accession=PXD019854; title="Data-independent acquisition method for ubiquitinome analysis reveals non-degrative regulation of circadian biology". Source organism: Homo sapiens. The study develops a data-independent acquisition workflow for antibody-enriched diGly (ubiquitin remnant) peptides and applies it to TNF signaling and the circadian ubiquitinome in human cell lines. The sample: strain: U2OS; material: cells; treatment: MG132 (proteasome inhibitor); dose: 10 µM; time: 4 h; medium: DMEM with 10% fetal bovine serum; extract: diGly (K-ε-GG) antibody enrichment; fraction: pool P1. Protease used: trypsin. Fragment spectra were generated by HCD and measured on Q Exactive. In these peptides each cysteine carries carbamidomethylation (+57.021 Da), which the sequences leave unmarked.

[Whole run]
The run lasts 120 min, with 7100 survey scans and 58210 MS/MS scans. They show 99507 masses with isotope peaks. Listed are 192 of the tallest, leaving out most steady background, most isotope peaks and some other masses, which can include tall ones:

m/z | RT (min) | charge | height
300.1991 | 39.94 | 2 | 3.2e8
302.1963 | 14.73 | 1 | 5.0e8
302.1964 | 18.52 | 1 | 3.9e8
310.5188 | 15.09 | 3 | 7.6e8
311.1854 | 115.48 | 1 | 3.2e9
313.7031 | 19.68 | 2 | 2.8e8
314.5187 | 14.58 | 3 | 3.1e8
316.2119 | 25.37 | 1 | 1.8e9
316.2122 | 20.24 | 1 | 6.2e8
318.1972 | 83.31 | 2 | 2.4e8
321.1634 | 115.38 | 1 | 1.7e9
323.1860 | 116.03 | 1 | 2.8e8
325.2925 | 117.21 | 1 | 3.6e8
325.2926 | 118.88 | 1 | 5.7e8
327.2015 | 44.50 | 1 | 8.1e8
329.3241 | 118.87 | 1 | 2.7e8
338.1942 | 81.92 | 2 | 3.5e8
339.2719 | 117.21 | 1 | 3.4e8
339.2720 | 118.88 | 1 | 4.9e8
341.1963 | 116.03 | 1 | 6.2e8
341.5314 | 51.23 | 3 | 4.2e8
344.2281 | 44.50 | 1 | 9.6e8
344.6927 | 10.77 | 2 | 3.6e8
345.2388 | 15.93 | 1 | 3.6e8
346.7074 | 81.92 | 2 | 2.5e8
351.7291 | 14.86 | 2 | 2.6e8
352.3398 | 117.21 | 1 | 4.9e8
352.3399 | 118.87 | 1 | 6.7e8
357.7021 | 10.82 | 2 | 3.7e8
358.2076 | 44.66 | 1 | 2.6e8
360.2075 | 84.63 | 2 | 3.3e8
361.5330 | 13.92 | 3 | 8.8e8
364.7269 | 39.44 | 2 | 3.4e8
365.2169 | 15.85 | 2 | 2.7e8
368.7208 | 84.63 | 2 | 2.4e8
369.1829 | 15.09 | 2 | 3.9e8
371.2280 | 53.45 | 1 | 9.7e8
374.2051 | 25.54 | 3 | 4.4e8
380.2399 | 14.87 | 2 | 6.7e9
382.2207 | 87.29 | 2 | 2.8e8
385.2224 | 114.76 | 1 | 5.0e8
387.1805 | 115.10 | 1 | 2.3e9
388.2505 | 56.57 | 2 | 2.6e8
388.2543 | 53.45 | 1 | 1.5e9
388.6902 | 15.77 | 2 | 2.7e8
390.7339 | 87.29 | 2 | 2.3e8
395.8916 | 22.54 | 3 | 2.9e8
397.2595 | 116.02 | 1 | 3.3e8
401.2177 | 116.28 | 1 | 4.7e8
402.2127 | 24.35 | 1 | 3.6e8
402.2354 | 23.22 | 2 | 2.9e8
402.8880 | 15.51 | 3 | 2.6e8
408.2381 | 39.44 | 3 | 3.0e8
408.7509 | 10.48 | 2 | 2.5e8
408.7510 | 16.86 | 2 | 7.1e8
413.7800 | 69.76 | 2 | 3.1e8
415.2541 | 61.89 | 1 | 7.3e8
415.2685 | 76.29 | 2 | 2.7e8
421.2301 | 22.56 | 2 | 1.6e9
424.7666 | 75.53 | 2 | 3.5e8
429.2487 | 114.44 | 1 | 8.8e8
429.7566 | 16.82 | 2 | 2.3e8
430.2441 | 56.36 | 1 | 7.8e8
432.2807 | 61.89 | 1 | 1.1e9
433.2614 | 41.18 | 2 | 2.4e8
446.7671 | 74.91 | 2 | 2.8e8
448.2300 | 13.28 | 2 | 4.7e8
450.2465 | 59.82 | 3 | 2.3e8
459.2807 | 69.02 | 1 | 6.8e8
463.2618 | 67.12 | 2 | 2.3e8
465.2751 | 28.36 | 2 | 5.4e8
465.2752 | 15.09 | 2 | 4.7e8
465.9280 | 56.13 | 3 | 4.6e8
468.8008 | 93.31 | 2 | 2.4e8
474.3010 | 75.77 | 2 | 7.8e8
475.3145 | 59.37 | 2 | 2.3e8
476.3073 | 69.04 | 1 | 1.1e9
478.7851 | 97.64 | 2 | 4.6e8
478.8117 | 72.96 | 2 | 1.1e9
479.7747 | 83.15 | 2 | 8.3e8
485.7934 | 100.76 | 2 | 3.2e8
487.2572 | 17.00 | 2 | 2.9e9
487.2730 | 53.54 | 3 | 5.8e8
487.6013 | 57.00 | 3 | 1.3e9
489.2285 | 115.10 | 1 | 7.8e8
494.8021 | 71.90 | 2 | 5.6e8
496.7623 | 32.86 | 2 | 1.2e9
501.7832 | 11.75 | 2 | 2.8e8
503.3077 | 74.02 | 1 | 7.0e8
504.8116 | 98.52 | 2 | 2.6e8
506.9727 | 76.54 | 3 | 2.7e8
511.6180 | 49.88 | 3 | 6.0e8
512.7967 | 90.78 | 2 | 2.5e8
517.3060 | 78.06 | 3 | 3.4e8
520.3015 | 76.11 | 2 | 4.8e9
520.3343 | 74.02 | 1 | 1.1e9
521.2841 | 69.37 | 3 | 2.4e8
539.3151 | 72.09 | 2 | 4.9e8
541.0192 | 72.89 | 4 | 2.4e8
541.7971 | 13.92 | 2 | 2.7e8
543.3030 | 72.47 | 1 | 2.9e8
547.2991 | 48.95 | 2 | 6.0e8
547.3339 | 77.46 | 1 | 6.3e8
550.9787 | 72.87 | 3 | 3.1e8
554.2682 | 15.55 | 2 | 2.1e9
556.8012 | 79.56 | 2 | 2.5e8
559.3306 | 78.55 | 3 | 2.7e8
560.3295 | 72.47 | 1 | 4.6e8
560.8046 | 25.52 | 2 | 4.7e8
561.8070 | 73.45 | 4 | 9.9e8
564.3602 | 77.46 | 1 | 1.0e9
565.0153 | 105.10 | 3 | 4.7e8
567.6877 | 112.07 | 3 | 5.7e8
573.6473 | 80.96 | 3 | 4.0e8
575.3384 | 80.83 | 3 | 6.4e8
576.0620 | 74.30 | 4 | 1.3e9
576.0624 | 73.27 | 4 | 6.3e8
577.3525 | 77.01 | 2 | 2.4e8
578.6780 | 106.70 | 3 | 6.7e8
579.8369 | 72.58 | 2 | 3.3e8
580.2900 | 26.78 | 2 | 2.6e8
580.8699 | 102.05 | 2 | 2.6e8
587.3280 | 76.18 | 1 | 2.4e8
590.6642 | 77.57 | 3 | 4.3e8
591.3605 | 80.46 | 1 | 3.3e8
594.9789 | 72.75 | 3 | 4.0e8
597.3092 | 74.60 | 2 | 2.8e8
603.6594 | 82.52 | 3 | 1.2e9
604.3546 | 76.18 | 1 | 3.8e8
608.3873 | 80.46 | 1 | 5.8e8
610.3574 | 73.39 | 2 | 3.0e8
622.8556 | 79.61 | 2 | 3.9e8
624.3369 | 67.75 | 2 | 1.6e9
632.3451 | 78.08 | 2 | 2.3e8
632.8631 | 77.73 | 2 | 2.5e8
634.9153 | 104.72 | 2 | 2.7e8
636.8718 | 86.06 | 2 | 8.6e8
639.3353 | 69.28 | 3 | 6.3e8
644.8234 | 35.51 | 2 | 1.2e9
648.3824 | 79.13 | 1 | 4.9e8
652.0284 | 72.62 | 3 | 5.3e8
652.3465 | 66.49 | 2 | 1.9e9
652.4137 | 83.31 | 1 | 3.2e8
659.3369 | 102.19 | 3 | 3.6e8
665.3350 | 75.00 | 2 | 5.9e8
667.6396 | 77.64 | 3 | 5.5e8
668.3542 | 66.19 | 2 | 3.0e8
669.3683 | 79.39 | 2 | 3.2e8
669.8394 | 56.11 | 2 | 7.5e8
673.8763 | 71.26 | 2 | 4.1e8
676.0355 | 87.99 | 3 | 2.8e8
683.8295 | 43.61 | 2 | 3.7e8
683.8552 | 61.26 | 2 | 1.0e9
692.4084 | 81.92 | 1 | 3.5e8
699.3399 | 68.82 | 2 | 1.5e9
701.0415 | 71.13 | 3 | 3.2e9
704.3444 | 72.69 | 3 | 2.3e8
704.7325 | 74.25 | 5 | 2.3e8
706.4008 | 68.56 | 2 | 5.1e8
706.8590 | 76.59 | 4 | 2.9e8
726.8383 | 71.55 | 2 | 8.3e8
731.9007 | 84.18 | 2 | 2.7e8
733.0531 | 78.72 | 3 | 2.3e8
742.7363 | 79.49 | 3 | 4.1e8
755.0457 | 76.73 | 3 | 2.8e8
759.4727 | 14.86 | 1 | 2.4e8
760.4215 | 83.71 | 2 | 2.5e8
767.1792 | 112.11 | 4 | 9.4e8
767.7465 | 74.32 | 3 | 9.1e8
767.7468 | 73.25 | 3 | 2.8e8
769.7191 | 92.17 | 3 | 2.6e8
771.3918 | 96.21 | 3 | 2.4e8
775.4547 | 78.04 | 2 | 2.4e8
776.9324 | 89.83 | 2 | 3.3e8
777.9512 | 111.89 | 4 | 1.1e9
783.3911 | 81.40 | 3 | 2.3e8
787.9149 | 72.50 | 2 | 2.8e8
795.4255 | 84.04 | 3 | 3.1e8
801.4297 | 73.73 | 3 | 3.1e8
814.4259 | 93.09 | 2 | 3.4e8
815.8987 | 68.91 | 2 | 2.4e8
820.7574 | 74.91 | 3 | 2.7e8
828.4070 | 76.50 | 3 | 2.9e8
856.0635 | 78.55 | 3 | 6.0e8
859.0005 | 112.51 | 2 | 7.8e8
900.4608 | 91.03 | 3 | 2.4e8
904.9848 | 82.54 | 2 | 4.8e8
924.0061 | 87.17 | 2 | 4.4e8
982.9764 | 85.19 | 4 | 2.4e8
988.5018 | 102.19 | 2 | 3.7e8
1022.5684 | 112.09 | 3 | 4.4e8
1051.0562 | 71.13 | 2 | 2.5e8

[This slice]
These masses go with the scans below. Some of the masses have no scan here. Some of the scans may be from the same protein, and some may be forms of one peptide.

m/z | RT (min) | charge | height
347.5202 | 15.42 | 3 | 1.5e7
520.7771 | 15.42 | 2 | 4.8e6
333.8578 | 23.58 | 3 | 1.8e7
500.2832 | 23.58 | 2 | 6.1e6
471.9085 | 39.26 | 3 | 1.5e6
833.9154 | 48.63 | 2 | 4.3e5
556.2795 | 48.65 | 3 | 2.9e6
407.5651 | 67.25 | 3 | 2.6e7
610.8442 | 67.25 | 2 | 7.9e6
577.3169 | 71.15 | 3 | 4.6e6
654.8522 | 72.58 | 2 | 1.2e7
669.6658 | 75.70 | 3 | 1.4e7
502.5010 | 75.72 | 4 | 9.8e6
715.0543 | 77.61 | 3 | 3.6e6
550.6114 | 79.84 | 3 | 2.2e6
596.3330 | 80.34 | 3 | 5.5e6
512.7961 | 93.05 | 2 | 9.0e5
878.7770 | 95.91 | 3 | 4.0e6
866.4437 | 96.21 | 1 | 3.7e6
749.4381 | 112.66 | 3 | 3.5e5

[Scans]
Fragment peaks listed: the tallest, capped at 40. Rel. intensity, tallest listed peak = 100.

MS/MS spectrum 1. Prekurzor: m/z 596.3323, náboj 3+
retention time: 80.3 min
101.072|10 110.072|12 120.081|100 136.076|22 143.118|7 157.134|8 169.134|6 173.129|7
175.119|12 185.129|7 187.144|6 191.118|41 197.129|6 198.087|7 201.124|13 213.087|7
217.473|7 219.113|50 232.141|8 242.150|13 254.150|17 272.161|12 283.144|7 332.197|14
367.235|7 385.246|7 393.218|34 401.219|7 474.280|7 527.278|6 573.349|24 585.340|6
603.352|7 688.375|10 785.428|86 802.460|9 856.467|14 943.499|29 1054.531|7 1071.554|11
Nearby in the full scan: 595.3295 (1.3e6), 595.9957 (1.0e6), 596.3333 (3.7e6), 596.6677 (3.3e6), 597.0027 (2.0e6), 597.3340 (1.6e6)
Sequences that fit:
  FALASLLQSAPDVK(+114.04)GR, probability 0.99
From: Uncharacterized protein ZSWIM9 (ZSWIM9, Q86XI8)
Peak labels: 101.07: Imm-Q; 120.08: Imm-F; 157.13: int. AL-CO; 173.13: int. SL-CO; 175.12: y_1; 185.13: int. AL; 191.12: a_2; 201.12: int. SL; 213.09: int. PD; 219.11: b_2; 232.14: y_2; 242.15: int. LQ; 254.15: int. LAS-H2O; 272.16: int. LAS; 332.20: b_3; 385.25: int. LASL; 393.22: y_6++; 474.28: y_3; 527.28: y_9-H2O++; 573.35: y_4; 585.34: b_6-H2O; 603.35: b_6; 688.38: y_5; 785.43: y_6; 856.47: y_7; 943.50: y_8; 1054.53: y_9-NH3; 1071.55: y_9

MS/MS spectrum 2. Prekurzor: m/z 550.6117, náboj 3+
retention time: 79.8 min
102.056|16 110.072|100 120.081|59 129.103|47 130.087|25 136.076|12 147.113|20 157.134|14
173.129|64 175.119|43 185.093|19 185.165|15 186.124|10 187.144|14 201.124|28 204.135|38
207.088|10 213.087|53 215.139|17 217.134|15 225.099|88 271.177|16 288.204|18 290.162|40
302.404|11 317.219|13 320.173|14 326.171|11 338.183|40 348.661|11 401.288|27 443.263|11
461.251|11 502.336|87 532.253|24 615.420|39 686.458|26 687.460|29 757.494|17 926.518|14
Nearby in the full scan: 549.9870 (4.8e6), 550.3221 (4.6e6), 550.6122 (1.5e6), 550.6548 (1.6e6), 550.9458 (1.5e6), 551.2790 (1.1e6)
Sequences that fit:
  PDINM(+15.99)HPFFFALGK, probability 0.85
From: Acyl-CoA (8-3)-desaturase (FADS1, O60427)
Peak labels: 110.07: Imm-H; 120.08: Imm-F; 129.10: y_1-H2O; 130.09: y_1-NH3; 147.11: y_1; 185.09: a_2; 186.12: y_2-H2O; 204.14: y_2; 213.09: b_2; 317.22: y_3; 326.17: b_3; 926.52: y_8

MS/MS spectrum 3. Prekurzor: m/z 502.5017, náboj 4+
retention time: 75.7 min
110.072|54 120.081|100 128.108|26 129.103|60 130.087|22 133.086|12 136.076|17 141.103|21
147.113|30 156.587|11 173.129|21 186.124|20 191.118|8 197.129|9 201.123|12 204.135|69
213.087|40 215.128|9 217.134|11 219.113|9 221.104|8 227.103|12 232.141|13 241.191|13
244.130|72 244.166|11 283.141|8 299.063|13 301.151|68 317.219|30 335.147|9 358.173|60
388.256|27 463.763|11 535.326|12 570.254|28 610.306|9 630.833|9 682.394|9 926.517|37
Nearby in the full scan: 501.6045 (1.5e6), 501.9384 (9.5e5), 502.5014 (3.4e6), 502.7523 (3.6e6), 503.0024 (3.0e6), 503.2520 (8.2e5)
Against scan 2, the neutral mass is about 357.16 Da heavier. Recurring here: scan 2's y_1, y_2, y_3 and y_8. Shifted by that mass: that scan's b_2 to 570.25 (b_4 here).
Sequences that fit:
  K(+114.04)DPDINM(+15.99)HPFFFALGK, probability 0.99
From: Acyl-CoA (8-3)-desaturase (FADS1, O60427)
Peak labels: 110.07: Imm-H; 120.08: Imm-F; 129.10: y_1-H2O; 130.09: y_1-NH3; 147.11: y_1; 186.12: y_2-H2O; 204.14: y_2; 213.09: int. DP; 219.11: b_3-H2O++; 317.22: y_3; 358.17: b_2; 388.26: y_4; 463.76: y_8++; 535.33: y_5; 570.25: b_4; 610.31: int. PFFFA; 682.39: y_6; 926.52: y_8

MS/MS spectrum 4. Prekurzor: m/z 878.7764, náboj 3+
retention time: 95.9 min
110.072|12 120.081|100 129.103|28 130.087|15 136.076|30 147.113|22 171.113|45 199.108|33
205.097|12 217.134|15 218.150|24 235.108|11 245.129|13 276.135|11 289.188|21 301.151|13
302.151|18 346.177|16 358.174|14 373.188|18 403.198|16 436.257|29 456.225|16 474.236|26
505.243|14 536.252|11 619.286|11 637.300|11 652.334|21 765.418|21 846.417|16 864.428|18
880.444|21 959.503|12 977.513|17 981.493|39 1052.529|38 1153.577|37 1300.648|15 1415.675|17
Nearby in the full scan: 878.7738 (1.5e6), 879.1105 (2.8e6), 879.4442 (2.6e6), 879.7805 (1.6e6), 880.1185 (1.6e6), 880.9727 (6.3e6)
Sequences that fit:
  TPFGAYGGLLK(+114.04)DFTATDLSEFAAK, probability 0.99
From: 3-ketoacyl-CoA thiolase, mitochondrial (ACAA2, P42765)
Peak labels: 120.08: Imm-F; 129.10: y_1-H2O; 130.09: y_1-NH3; 136.08: Imm-Y; 147.11: y_1; 171.11: a_2; 199.11: b_2; 205.10: int. FG; 217.13: int. PF-CO; 218.15: y_2; 235.11: int. AY; 245.13: int. PF; 276.14: int. FGA; 289.19: y_3; 302.15: int. PFG; 346.18: b_3; 358.17: int. K(+114.04)D; 373.19: int. PFGA; 403.20: b_4; 436.26: y_4; 456.23: b_5-H2O; 474.24: b_5; 505.24: int. K(+114.04)DF; 536.25: int. PFGAY; 619.29: b_6-H2O; 637.30: b_6; 652.33: y_6; 765.42: y_7; 846.42: b_9-H2O; 864.43: b_9; 880.44: y_8; 959.50: b_10-H2O; 977.51: b_10; 981.49: y_9; 1052.53: y_10; 1153.58: y_11; 1300.65: y_12; 1415.68: y_13

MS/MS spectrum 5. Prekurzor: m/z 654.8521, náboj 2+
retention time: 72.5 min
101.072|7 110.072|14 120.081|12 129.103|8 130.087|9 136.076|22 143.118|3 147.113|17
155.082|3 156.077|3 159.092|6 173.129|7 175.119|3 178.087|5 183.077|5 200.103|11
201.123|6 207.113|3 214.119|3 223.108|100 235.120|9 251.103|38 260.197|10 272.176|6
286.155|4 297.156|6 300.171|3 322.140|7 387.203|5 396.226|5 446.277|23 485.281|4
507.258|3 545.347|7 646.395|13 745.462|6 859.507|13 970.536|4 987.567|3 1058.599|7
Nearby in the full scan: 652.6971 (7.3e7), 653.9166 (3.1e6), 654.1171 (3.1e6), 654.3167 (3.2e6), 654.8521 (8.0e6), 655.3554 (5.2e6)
Sequences that fit:
  SYAQNVTVWIK, probability 0.99
From: Integrator complex subunit 14 (INTS14, Q96SY0)
Peak labels: 101.07: Imm-Q; 129.10: y_1-H2O; 130.09: y_1-NH3; 136.08: Imm-Y; 147.11: y_1; 159.09: Imm-W; 173.13: int. VT-CO; 200.10: int. AQ; 201.12: int. VT; 214.12: int. NV; 223.11: a_2; 251.10: b_2; 260.20: y_2; 272.18: int. WI-CO; 286.16: int. VW; 300.17: int. WI; 322.14: b_3; 387.20: int. TVW; 446.28: y_3; 485.28: y_8-H2O++; 545.35: y_4; 646.40: y_5; 745.46: y_6; 859.51: y_7; 970.54: y_8-NH3; 987.57: y_8; 1058.60: y_9

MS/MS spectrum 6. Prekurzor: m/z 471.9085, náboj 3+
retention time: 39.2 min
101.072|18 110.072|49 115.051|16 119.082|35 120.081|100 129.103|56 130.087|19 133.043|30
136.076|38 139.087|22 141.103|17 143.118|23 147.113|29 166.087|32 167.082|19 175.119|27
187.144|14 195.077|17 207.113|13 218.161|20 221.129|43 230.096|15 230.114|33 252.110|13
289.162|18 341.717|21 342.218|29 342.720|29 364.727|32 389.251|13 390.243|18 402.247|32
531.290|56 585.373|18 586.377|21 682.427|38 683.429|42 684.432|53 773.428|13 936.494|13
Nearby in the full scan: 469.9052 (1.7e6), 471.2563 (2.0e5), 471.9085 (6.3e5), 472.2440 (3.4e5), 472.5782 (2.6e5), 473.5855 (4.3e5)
Sequences that fit:
  TQTFYK(+114.04)ELNR, probability 0.99
From: Integrator complex subunit 14 (INTS14, Q96SY0)
Peak labels: 101.07: Imm-Q; 120.08: Imm-F; 136.08: Imm-Y; 175.12: y_1; 230.11: b_2; 289.16: y_2; 402.25: y_3; 531.29: y_4; 773.43: y_5; 936.49: y_6

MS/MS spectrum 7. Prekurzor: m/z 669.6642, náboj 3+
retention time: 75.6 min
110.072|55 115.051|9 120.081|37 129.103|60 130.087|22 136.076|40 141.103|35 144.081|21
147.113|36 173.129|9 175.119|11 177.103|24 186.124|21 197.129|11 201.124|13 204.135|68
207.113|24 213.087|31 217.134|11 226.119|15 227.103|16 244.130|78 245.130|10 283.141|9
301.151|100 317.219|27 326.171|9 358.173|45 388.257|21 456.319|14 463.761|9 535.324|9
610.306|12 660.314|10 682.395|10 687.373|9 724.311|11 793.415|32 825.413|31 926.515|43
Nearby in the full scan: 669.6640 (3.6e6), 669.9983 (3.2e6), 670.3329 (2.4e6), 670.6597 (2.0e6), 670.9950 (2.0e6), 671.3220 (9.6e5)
The same neutral mass as scan 3, in a different charge state and at about the same time. Shared peaks include that scan's y_1, y_2, y_3, y_4, y_5, y_6, y_8 and y_8++.
Sequences that fit:
  K(+114.04)DPDINM(+15.99)HPFFFALGK, probability 0.99
From: Acyl-CoA (8-3)-desaturase (FADS1, O60427)
Peak labels: 110.07: Imm-H; 120.08: Imm-F; 129.10: y_1-H2O; 130.09: y_1-NH3; 147.11: y_1; 186.12: y_2-H2O; 204.14: y_2; 317.22: y_3; 326.17: int. PDI; 358.17: b_2; 388.26: y_4; 463.76: y_8++; 535.32: y_5; 610.31: int. PFFFA; 682.40: y_6; 724.31: int. PDINM(+15.99)H; 793.42: y_14-CH4SO++; 825.41: y_14++; 926.52: y_8

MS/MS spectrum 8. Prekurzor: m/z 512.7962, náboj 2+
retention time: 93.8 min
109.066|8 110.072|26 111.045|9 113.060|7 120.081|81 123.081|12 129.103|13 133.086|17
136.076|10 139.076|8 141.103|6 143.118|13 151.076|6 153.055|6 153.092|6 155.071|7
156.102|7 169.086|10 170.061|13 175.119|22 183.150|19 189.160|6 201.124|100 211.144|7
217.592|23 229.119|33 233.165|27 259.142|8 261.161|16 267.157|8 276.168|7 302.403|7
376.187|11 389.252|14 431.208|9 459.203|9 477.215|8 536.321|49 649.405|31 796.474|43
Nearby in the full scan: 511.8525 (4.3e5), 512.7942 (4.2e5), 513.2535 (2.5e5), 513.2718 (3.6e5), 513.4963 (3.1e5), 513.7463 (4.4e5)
Sequences that fit:
  DIFLFITR, probability 0.95
From: Sister chromatid cohesion protein PDS5 homolog A (PDS5A, Q29RF7)
Peak labels: 120.08: Imm-F; 175.12: y_1; 201.12: a_2; 229.12: b_2; 233.17: int. IF-CO; 259.14: y_2-NH3; 261.16: int. IF; 276.17: y_2; 376.19: b_3; 389.25: y_3; 536.32: y_4; 649.41: y_5; 796.47: y_6

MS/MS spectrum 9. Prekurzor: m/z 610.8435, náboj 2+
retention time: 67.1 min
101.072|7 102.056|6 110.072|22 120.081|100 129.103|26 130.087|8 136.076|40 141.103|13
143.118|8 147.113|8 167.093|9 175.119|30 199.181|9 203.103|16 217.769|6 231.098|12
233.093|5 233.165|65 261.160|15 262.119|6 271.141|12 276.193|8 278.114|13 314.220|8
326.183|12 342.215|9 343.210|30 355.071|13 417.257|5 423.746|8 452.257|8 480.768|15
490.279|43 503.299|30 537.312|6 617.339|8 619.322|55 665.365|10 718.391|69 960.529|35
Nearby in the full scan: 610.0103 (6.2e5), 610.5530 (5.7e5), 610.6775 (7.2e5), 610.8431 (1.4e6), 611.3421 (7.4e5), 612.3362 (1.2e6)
Sequences that fit:
  FLK(+114.04)VEFPAR, probability 0.99
From: Alpha-mannosidase 2C1 (MAN2C1, Q9NTJ4)
Peak labels: 102.06: Imm-E; 120.08: Imm-F; 175.12: y_1; 233.17: a_2; 261.16: b_2; 314.22: int. K(+114.04)V-CO; 326.18: y_3-NH3; 342.22: int. K(+114.04)V; 343.21: y_3; 480.77: y_7++; 490.28: y_4; 503.30: b_3; 537.31: y_8++; 619.32: y_5; 718.39: y_6; 960.53: y_7

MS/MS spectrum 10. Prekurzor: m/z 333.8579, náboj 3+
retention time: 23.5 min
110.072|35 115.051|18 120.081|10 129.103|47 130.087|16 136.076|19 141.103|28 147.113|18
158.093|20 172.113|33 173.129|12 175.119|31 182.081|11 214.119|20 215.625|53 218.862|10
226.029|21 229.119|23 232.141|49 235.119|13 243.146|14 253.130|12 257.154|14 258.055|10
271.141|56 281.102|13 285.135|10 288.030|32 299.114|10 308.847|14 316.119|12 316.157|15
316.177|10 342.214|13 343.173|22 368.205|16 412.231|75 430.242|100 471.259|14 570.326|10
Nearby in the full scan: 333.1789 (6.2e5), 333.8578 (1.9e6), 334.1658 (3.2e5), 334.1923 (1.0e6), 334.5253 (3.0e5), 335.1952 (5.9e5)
Sequences that fit:
  VK(+114.04)LDPTGR, probability 0.95
From: Alpha-mannosidase 2C1 (MAN2C1, Q9NTJ4)
Peak labels: 158.09: y_1-NH3; 175.12: y_1; 215.63: y_4++; 232.14: y_2; 342.21: b_2; 412.23: y_4-H2O; 430.24: y_4; 471.26: int. K(+114.04)LD; 570.33: b_4

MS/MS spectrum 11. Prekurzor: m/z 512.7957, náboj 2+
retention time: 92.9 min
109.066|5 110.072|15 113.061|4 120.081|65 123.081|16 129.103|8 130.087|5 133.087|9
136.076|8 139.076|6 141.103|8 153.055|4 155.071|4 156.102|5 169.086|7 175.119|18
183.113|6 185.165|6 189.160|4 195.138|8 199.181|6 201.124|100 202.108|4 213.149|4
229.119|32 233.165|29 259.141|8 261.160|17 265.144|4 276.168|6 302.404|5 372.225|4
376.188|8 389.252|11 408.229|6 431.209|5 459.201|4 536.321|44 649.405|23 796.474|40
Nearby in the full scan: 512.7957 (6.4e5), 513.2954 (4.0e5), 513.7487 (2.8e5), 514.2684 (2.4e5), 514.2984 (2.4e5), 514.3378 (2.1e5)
Same precursor as scan 8. Recurring here: scan 8's b_2, b_3, y_1, y_2, y_3, y_4, y_5 and y_6.
Sequences that fit:
  DIFLFITR, probability 0.95
From: Sister chromatid cohesion protein PDS5 homolog A (PDS5A, Q29RF7)
Peak labels: 120.08: Imm-F; 175.12: y_1; 201.12: a_2; 229.12: b_2; 233.17: int. IF-CO; 259.14: y_2-NH3; 261.16: int. IF; 276.17: y_2; 372.23: y_3-NH3; 376.19: b_3; 389.25: y_3; 408.23: int. FLF; 536.32: y_4; 649.41: y_5; 796.47: y_6

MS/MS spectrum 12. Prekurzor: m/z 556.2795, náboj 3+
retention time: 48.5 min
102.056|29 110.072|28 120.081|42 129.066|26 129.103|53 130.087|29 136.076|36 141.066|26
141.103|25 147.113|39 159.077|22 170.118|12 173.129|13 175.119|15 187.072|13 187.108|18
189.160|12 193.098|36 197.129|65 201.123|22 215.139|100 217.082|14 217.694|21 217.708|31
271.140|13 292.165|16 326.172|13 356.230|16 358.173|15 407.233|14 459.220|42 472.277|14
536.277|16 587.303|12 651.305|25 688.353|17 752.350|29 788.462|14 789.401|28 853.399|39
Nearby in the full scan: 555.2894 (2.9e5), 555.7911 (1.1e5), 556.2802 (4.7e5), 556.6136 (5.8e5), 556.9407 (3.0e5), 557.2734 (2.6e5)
Sequences that fit:
  EITDK(+114.04)ITTDEM(+15.99)IK, probability 0.99
From: Sister chromatid cohesion protein PDS5 homolog A (PDS5A, Q29RF7)
Peak labels: 102.06: a_1; 129.10: y_1-H2O; 130.09: y_1-NH3; 147.11: y_1; 215.14: a_2; 326.17: b_3-H2O; 407.23: y_3; 459.22: int. TDK(+114.04); 472.28: y_4-CH4SO; 536.28: y_4; 587.30: y_5-CH4SO; 651.31: y_5; 688.35: y_6-CH4SO; 752.35: y_6; 789.40: y_7-CH4SO; 853.40: y_7

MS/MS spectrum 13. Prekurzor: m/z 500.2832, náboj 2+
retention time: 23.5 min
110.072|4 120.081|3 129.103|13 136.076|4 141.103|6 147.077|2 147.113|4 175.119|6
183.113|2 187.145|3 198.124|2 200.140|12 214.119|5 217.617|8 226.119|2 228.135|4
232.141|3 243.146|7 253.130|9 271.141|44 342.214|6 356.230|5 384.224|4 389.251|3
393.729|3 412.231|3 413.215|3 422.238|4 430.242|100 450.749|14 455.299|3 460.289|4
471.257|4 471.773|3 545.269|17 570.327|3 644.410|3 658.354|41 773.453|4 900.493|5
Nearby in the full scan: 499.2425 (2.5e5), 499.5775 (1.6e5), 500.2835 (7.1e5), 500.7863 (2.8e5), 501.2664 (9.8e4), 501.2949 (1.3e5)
Same neutral mass as scan 10, in a different charge state and at about the same time. Recurring here: scan 10's b_2, b_4, y_1, y_2 and y_4.
Sequences that fit:
  VK(+114.04)LDPTGR, probability 0.99
From: Alpha-mannosidase 2C1 (MAN2C1, Q9NTJ4)
Peak labels: 175.12: y_1; 232.14: y_2; 342.21: b_2; 356.23: int. K(+114.04)L; 412.23: y_4-H2O; 413.22: y_4-NH3; 430.24: y_4; 450.75: y_7++; 455.30: b_3; 471.26: int. K(+114.04)LD; 545.27: y_5; 570.33: b_4; 658.35: y_6; 900.49: y_7

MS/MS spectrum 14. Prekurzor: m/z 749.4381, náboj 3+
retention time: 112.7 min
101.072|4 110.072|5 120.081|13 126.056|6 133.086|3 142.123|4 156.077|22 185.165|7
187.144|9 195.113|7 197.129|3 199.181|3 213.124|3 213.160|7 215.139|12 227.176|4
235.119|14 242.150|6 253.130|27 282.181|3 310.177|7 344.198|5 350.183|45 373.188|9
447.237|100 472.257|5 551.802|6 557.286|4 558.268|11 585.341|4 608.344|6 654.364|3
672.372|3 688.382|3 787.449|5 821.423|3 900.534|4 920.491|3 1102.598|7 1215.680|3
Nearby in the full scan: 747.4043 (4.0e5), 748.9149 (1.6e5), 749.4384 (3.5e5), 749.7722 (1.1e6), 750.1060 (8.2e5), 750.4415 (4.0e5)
Sequences that fit:
  LTFSPFQVLSLLLVLQPPPH, probability 0.99
From: Alpha-mannosidase 2C1 (MAN2C1, Q9NTJ4)
Peak labels: 101.07: Imm-Q; 110.07: Imm-H; 120.08: Imm-F; 156.08: y_1; 185.17: int. VL-CO; 187.14: a_2; 195.11: int. PP; 197.13: b_2-H2O; 199.18: int. LL-CO; 213.16: int. VL; 215.14: b_2; 227.18: int. LL; 235.12: y_2-H2O; 242.15: int. LQ; 253.13: y_2; 344.20: b_3-H2O; 350.18: y_3; 373.19: int. PFQ; 447.24: y_4; 472.26: int. PFQV; 558.27: y_5-NH3; 585.34: int. PFQVL; 672.37: int. PFQVLS; 688.38: y_6; 787.45: y_7; 821.42: b_7; 900.53: y_8; 920.49: b_8; 1102.60: b_10-H2O; 1215.68: b_11-H2O

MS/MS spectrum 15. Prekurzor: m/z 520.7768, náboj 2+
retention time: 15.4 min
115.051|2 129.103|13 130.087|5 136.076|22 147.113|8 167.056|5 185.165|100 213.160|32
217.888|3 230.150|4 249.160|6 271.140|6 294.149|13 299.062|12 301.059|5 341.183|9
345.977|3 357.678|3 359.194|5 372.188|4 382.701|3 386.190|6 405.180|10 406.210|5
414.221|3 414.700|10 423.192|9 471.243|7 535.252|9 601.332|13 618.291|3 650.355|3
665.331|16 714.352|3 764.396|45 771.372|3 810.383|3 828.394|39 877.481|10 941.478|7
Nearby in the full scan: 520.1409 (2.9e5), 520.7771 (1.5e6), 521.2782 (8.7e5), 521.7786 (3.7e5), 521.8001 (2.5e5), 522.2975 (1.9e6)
Sequences that fit:
  VLYK(+114.04)EM(+15.99)K, probability 0.99
From: Transmembrane emp24 domain-containing protein 7 (TMED7, Q9Y3B3) (or a close relative)
Peak labels: 129.10: y_1-H2O; 130.09: y_1-NH3; 136.08: Imm-Y; 147.11: y_1; 185.17: a_2; 213.16: b_2; 230.15: y_2-CH4SO; 294.15: y_2; 359.19: y_3-CH4SO; 372.19: int. K(+114.04)E; 382.70: y_5-CH4SO++; 405.18: y_3-H2O; 406.21: int. YK(+114.04); 414.70: y_5++; 423.19: y_3; 471.24: y_6++; 535.25: int. YK(+114.04)E; 601.33: b_4-NH3; 665.33: y_4; 764.40: y_5-CH4SO; 810.38: y_5-H2O; 828.39: y_5; 877.48: y_6-CH4SO; 941.48: y_6

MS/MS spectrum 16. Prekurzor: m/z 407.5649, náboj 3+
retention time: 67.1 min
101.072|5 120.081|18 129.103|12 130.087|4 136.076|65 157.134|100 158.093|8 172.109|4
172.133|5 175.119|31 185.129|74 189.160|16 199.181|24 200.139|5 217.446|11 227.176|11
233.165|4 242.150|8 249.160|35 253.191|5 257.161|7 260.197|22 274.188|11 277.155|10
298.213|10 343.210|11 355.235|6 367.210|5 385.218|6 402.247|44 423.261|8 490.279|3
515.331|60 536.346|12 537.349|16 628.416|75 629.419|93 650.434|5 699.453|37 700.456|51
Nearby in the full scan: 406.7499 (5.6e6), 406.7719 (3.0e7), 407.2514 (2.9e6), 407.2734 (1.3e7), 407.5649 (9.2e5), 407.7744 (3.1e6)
The same neutral mass as scan 9, in a different charge state and at about the same time. Shared peaks include that scan's y_1, y_3 and y_4.
Sequences that fit:
  FLK(+114.04)VEFPAR, probability 0.90
From: Alpha-mannosidase 2C1 (MAN2C1, Q9NTJ4)
Peak labels: 120.08: Imm-F; 158.09: y_1-NH3; 172.11: y_3++; 175.12: y_1; 233.17: a_2; 343.21: y_3; 490.28: y_4

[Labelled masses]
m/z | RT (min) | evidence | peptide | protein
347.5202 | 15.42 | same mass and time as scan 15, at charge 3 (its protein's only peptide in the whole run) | VLYK(+114.04)EM(+15.99)K | TMED7 (or a close relative) (rests on one peptide)
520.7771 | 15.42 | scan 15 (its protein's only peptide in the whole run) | VLYK(+114.04)EM(+15.99)K | TMED7 (or a close relative) (rests on one peptide)
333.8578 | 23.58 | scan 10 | VK(+114.04)LDPTGR | MAN2C1
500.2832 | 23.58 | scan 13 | VK(+114.04)LDPTGR | MAN2C1
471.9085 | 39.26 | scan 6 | TQTFYK(+114.04)ELNR | INTS14
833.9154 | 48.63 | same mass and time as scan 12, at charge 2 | EITDK(+114.04)ITTDEM(+15.99)IK | PDS5A
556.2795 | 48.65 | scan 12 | EITDK(+114.04)ITTDEM(+15.99)IK | PDS5A
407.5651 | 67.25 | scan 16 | FLK(+114.04)VEFPAR | MAN2C1
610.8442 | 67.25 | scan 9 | FLK(+114.04)VEFPAR | MAN2C1
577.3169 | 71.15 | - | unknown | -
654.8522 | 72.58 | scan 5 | SYAQNVTVWIK | INTS14
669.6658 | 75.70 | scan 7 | K(+114.04)DPDINM(+15.99)HPFFFALGK | FADS1
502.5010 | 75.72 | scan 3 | K(+114.04)DPDINM(+15.99)HPFFFALGK | FADS1
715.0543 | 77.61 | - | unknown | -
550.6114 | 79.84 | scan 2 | PDINM(+15.99)HPFFFALGK | FADS1
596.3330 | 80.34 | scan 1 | FALASLLQSAPDVK(+114.04)GR | ZSWIM9
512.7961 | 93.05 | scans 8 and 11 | DIFLFITR | PDS5A
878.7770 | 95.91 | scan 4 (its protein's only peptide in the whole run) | TPFGAYGGLLK(+114.04)DFTATDLSEFAAK | ACAA2 (rests on one peptide)
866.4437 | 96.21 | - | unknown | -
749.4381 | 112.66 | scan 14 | LTFSPFQVLSLLLVLQPPPH | MAN2C1

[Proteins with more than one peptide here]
- Scans 2, 3 and 7: 2 peptides of Acyl-CoA (8-3)-desaturase (FADS1, O60427). These scans cover residues 228-243 of its 444 residues.
- Scans 5 and 6: 2 peptides of Integrator complex subunit 14 (INTS14, Q96SY0). These scans cover residues 398-408 and 430-439 of its 518 residues.
- Scans 8, 11 and 12: 2 peptides of Sister chromatid cohesion protein PDS5 homolog A (PDS5A, Q29RF7). These scans cover residues 31-43 and 115-122 of its 1337 residues.
- Scans 9, 10, 13, 14 and 16: 3 peptides of Alpha-mannosidase 2C1 (MAN2C1, Q9NTJ4). These scans cover residues 696-703, 810-818 and 1021-1040 of its 1040 residues.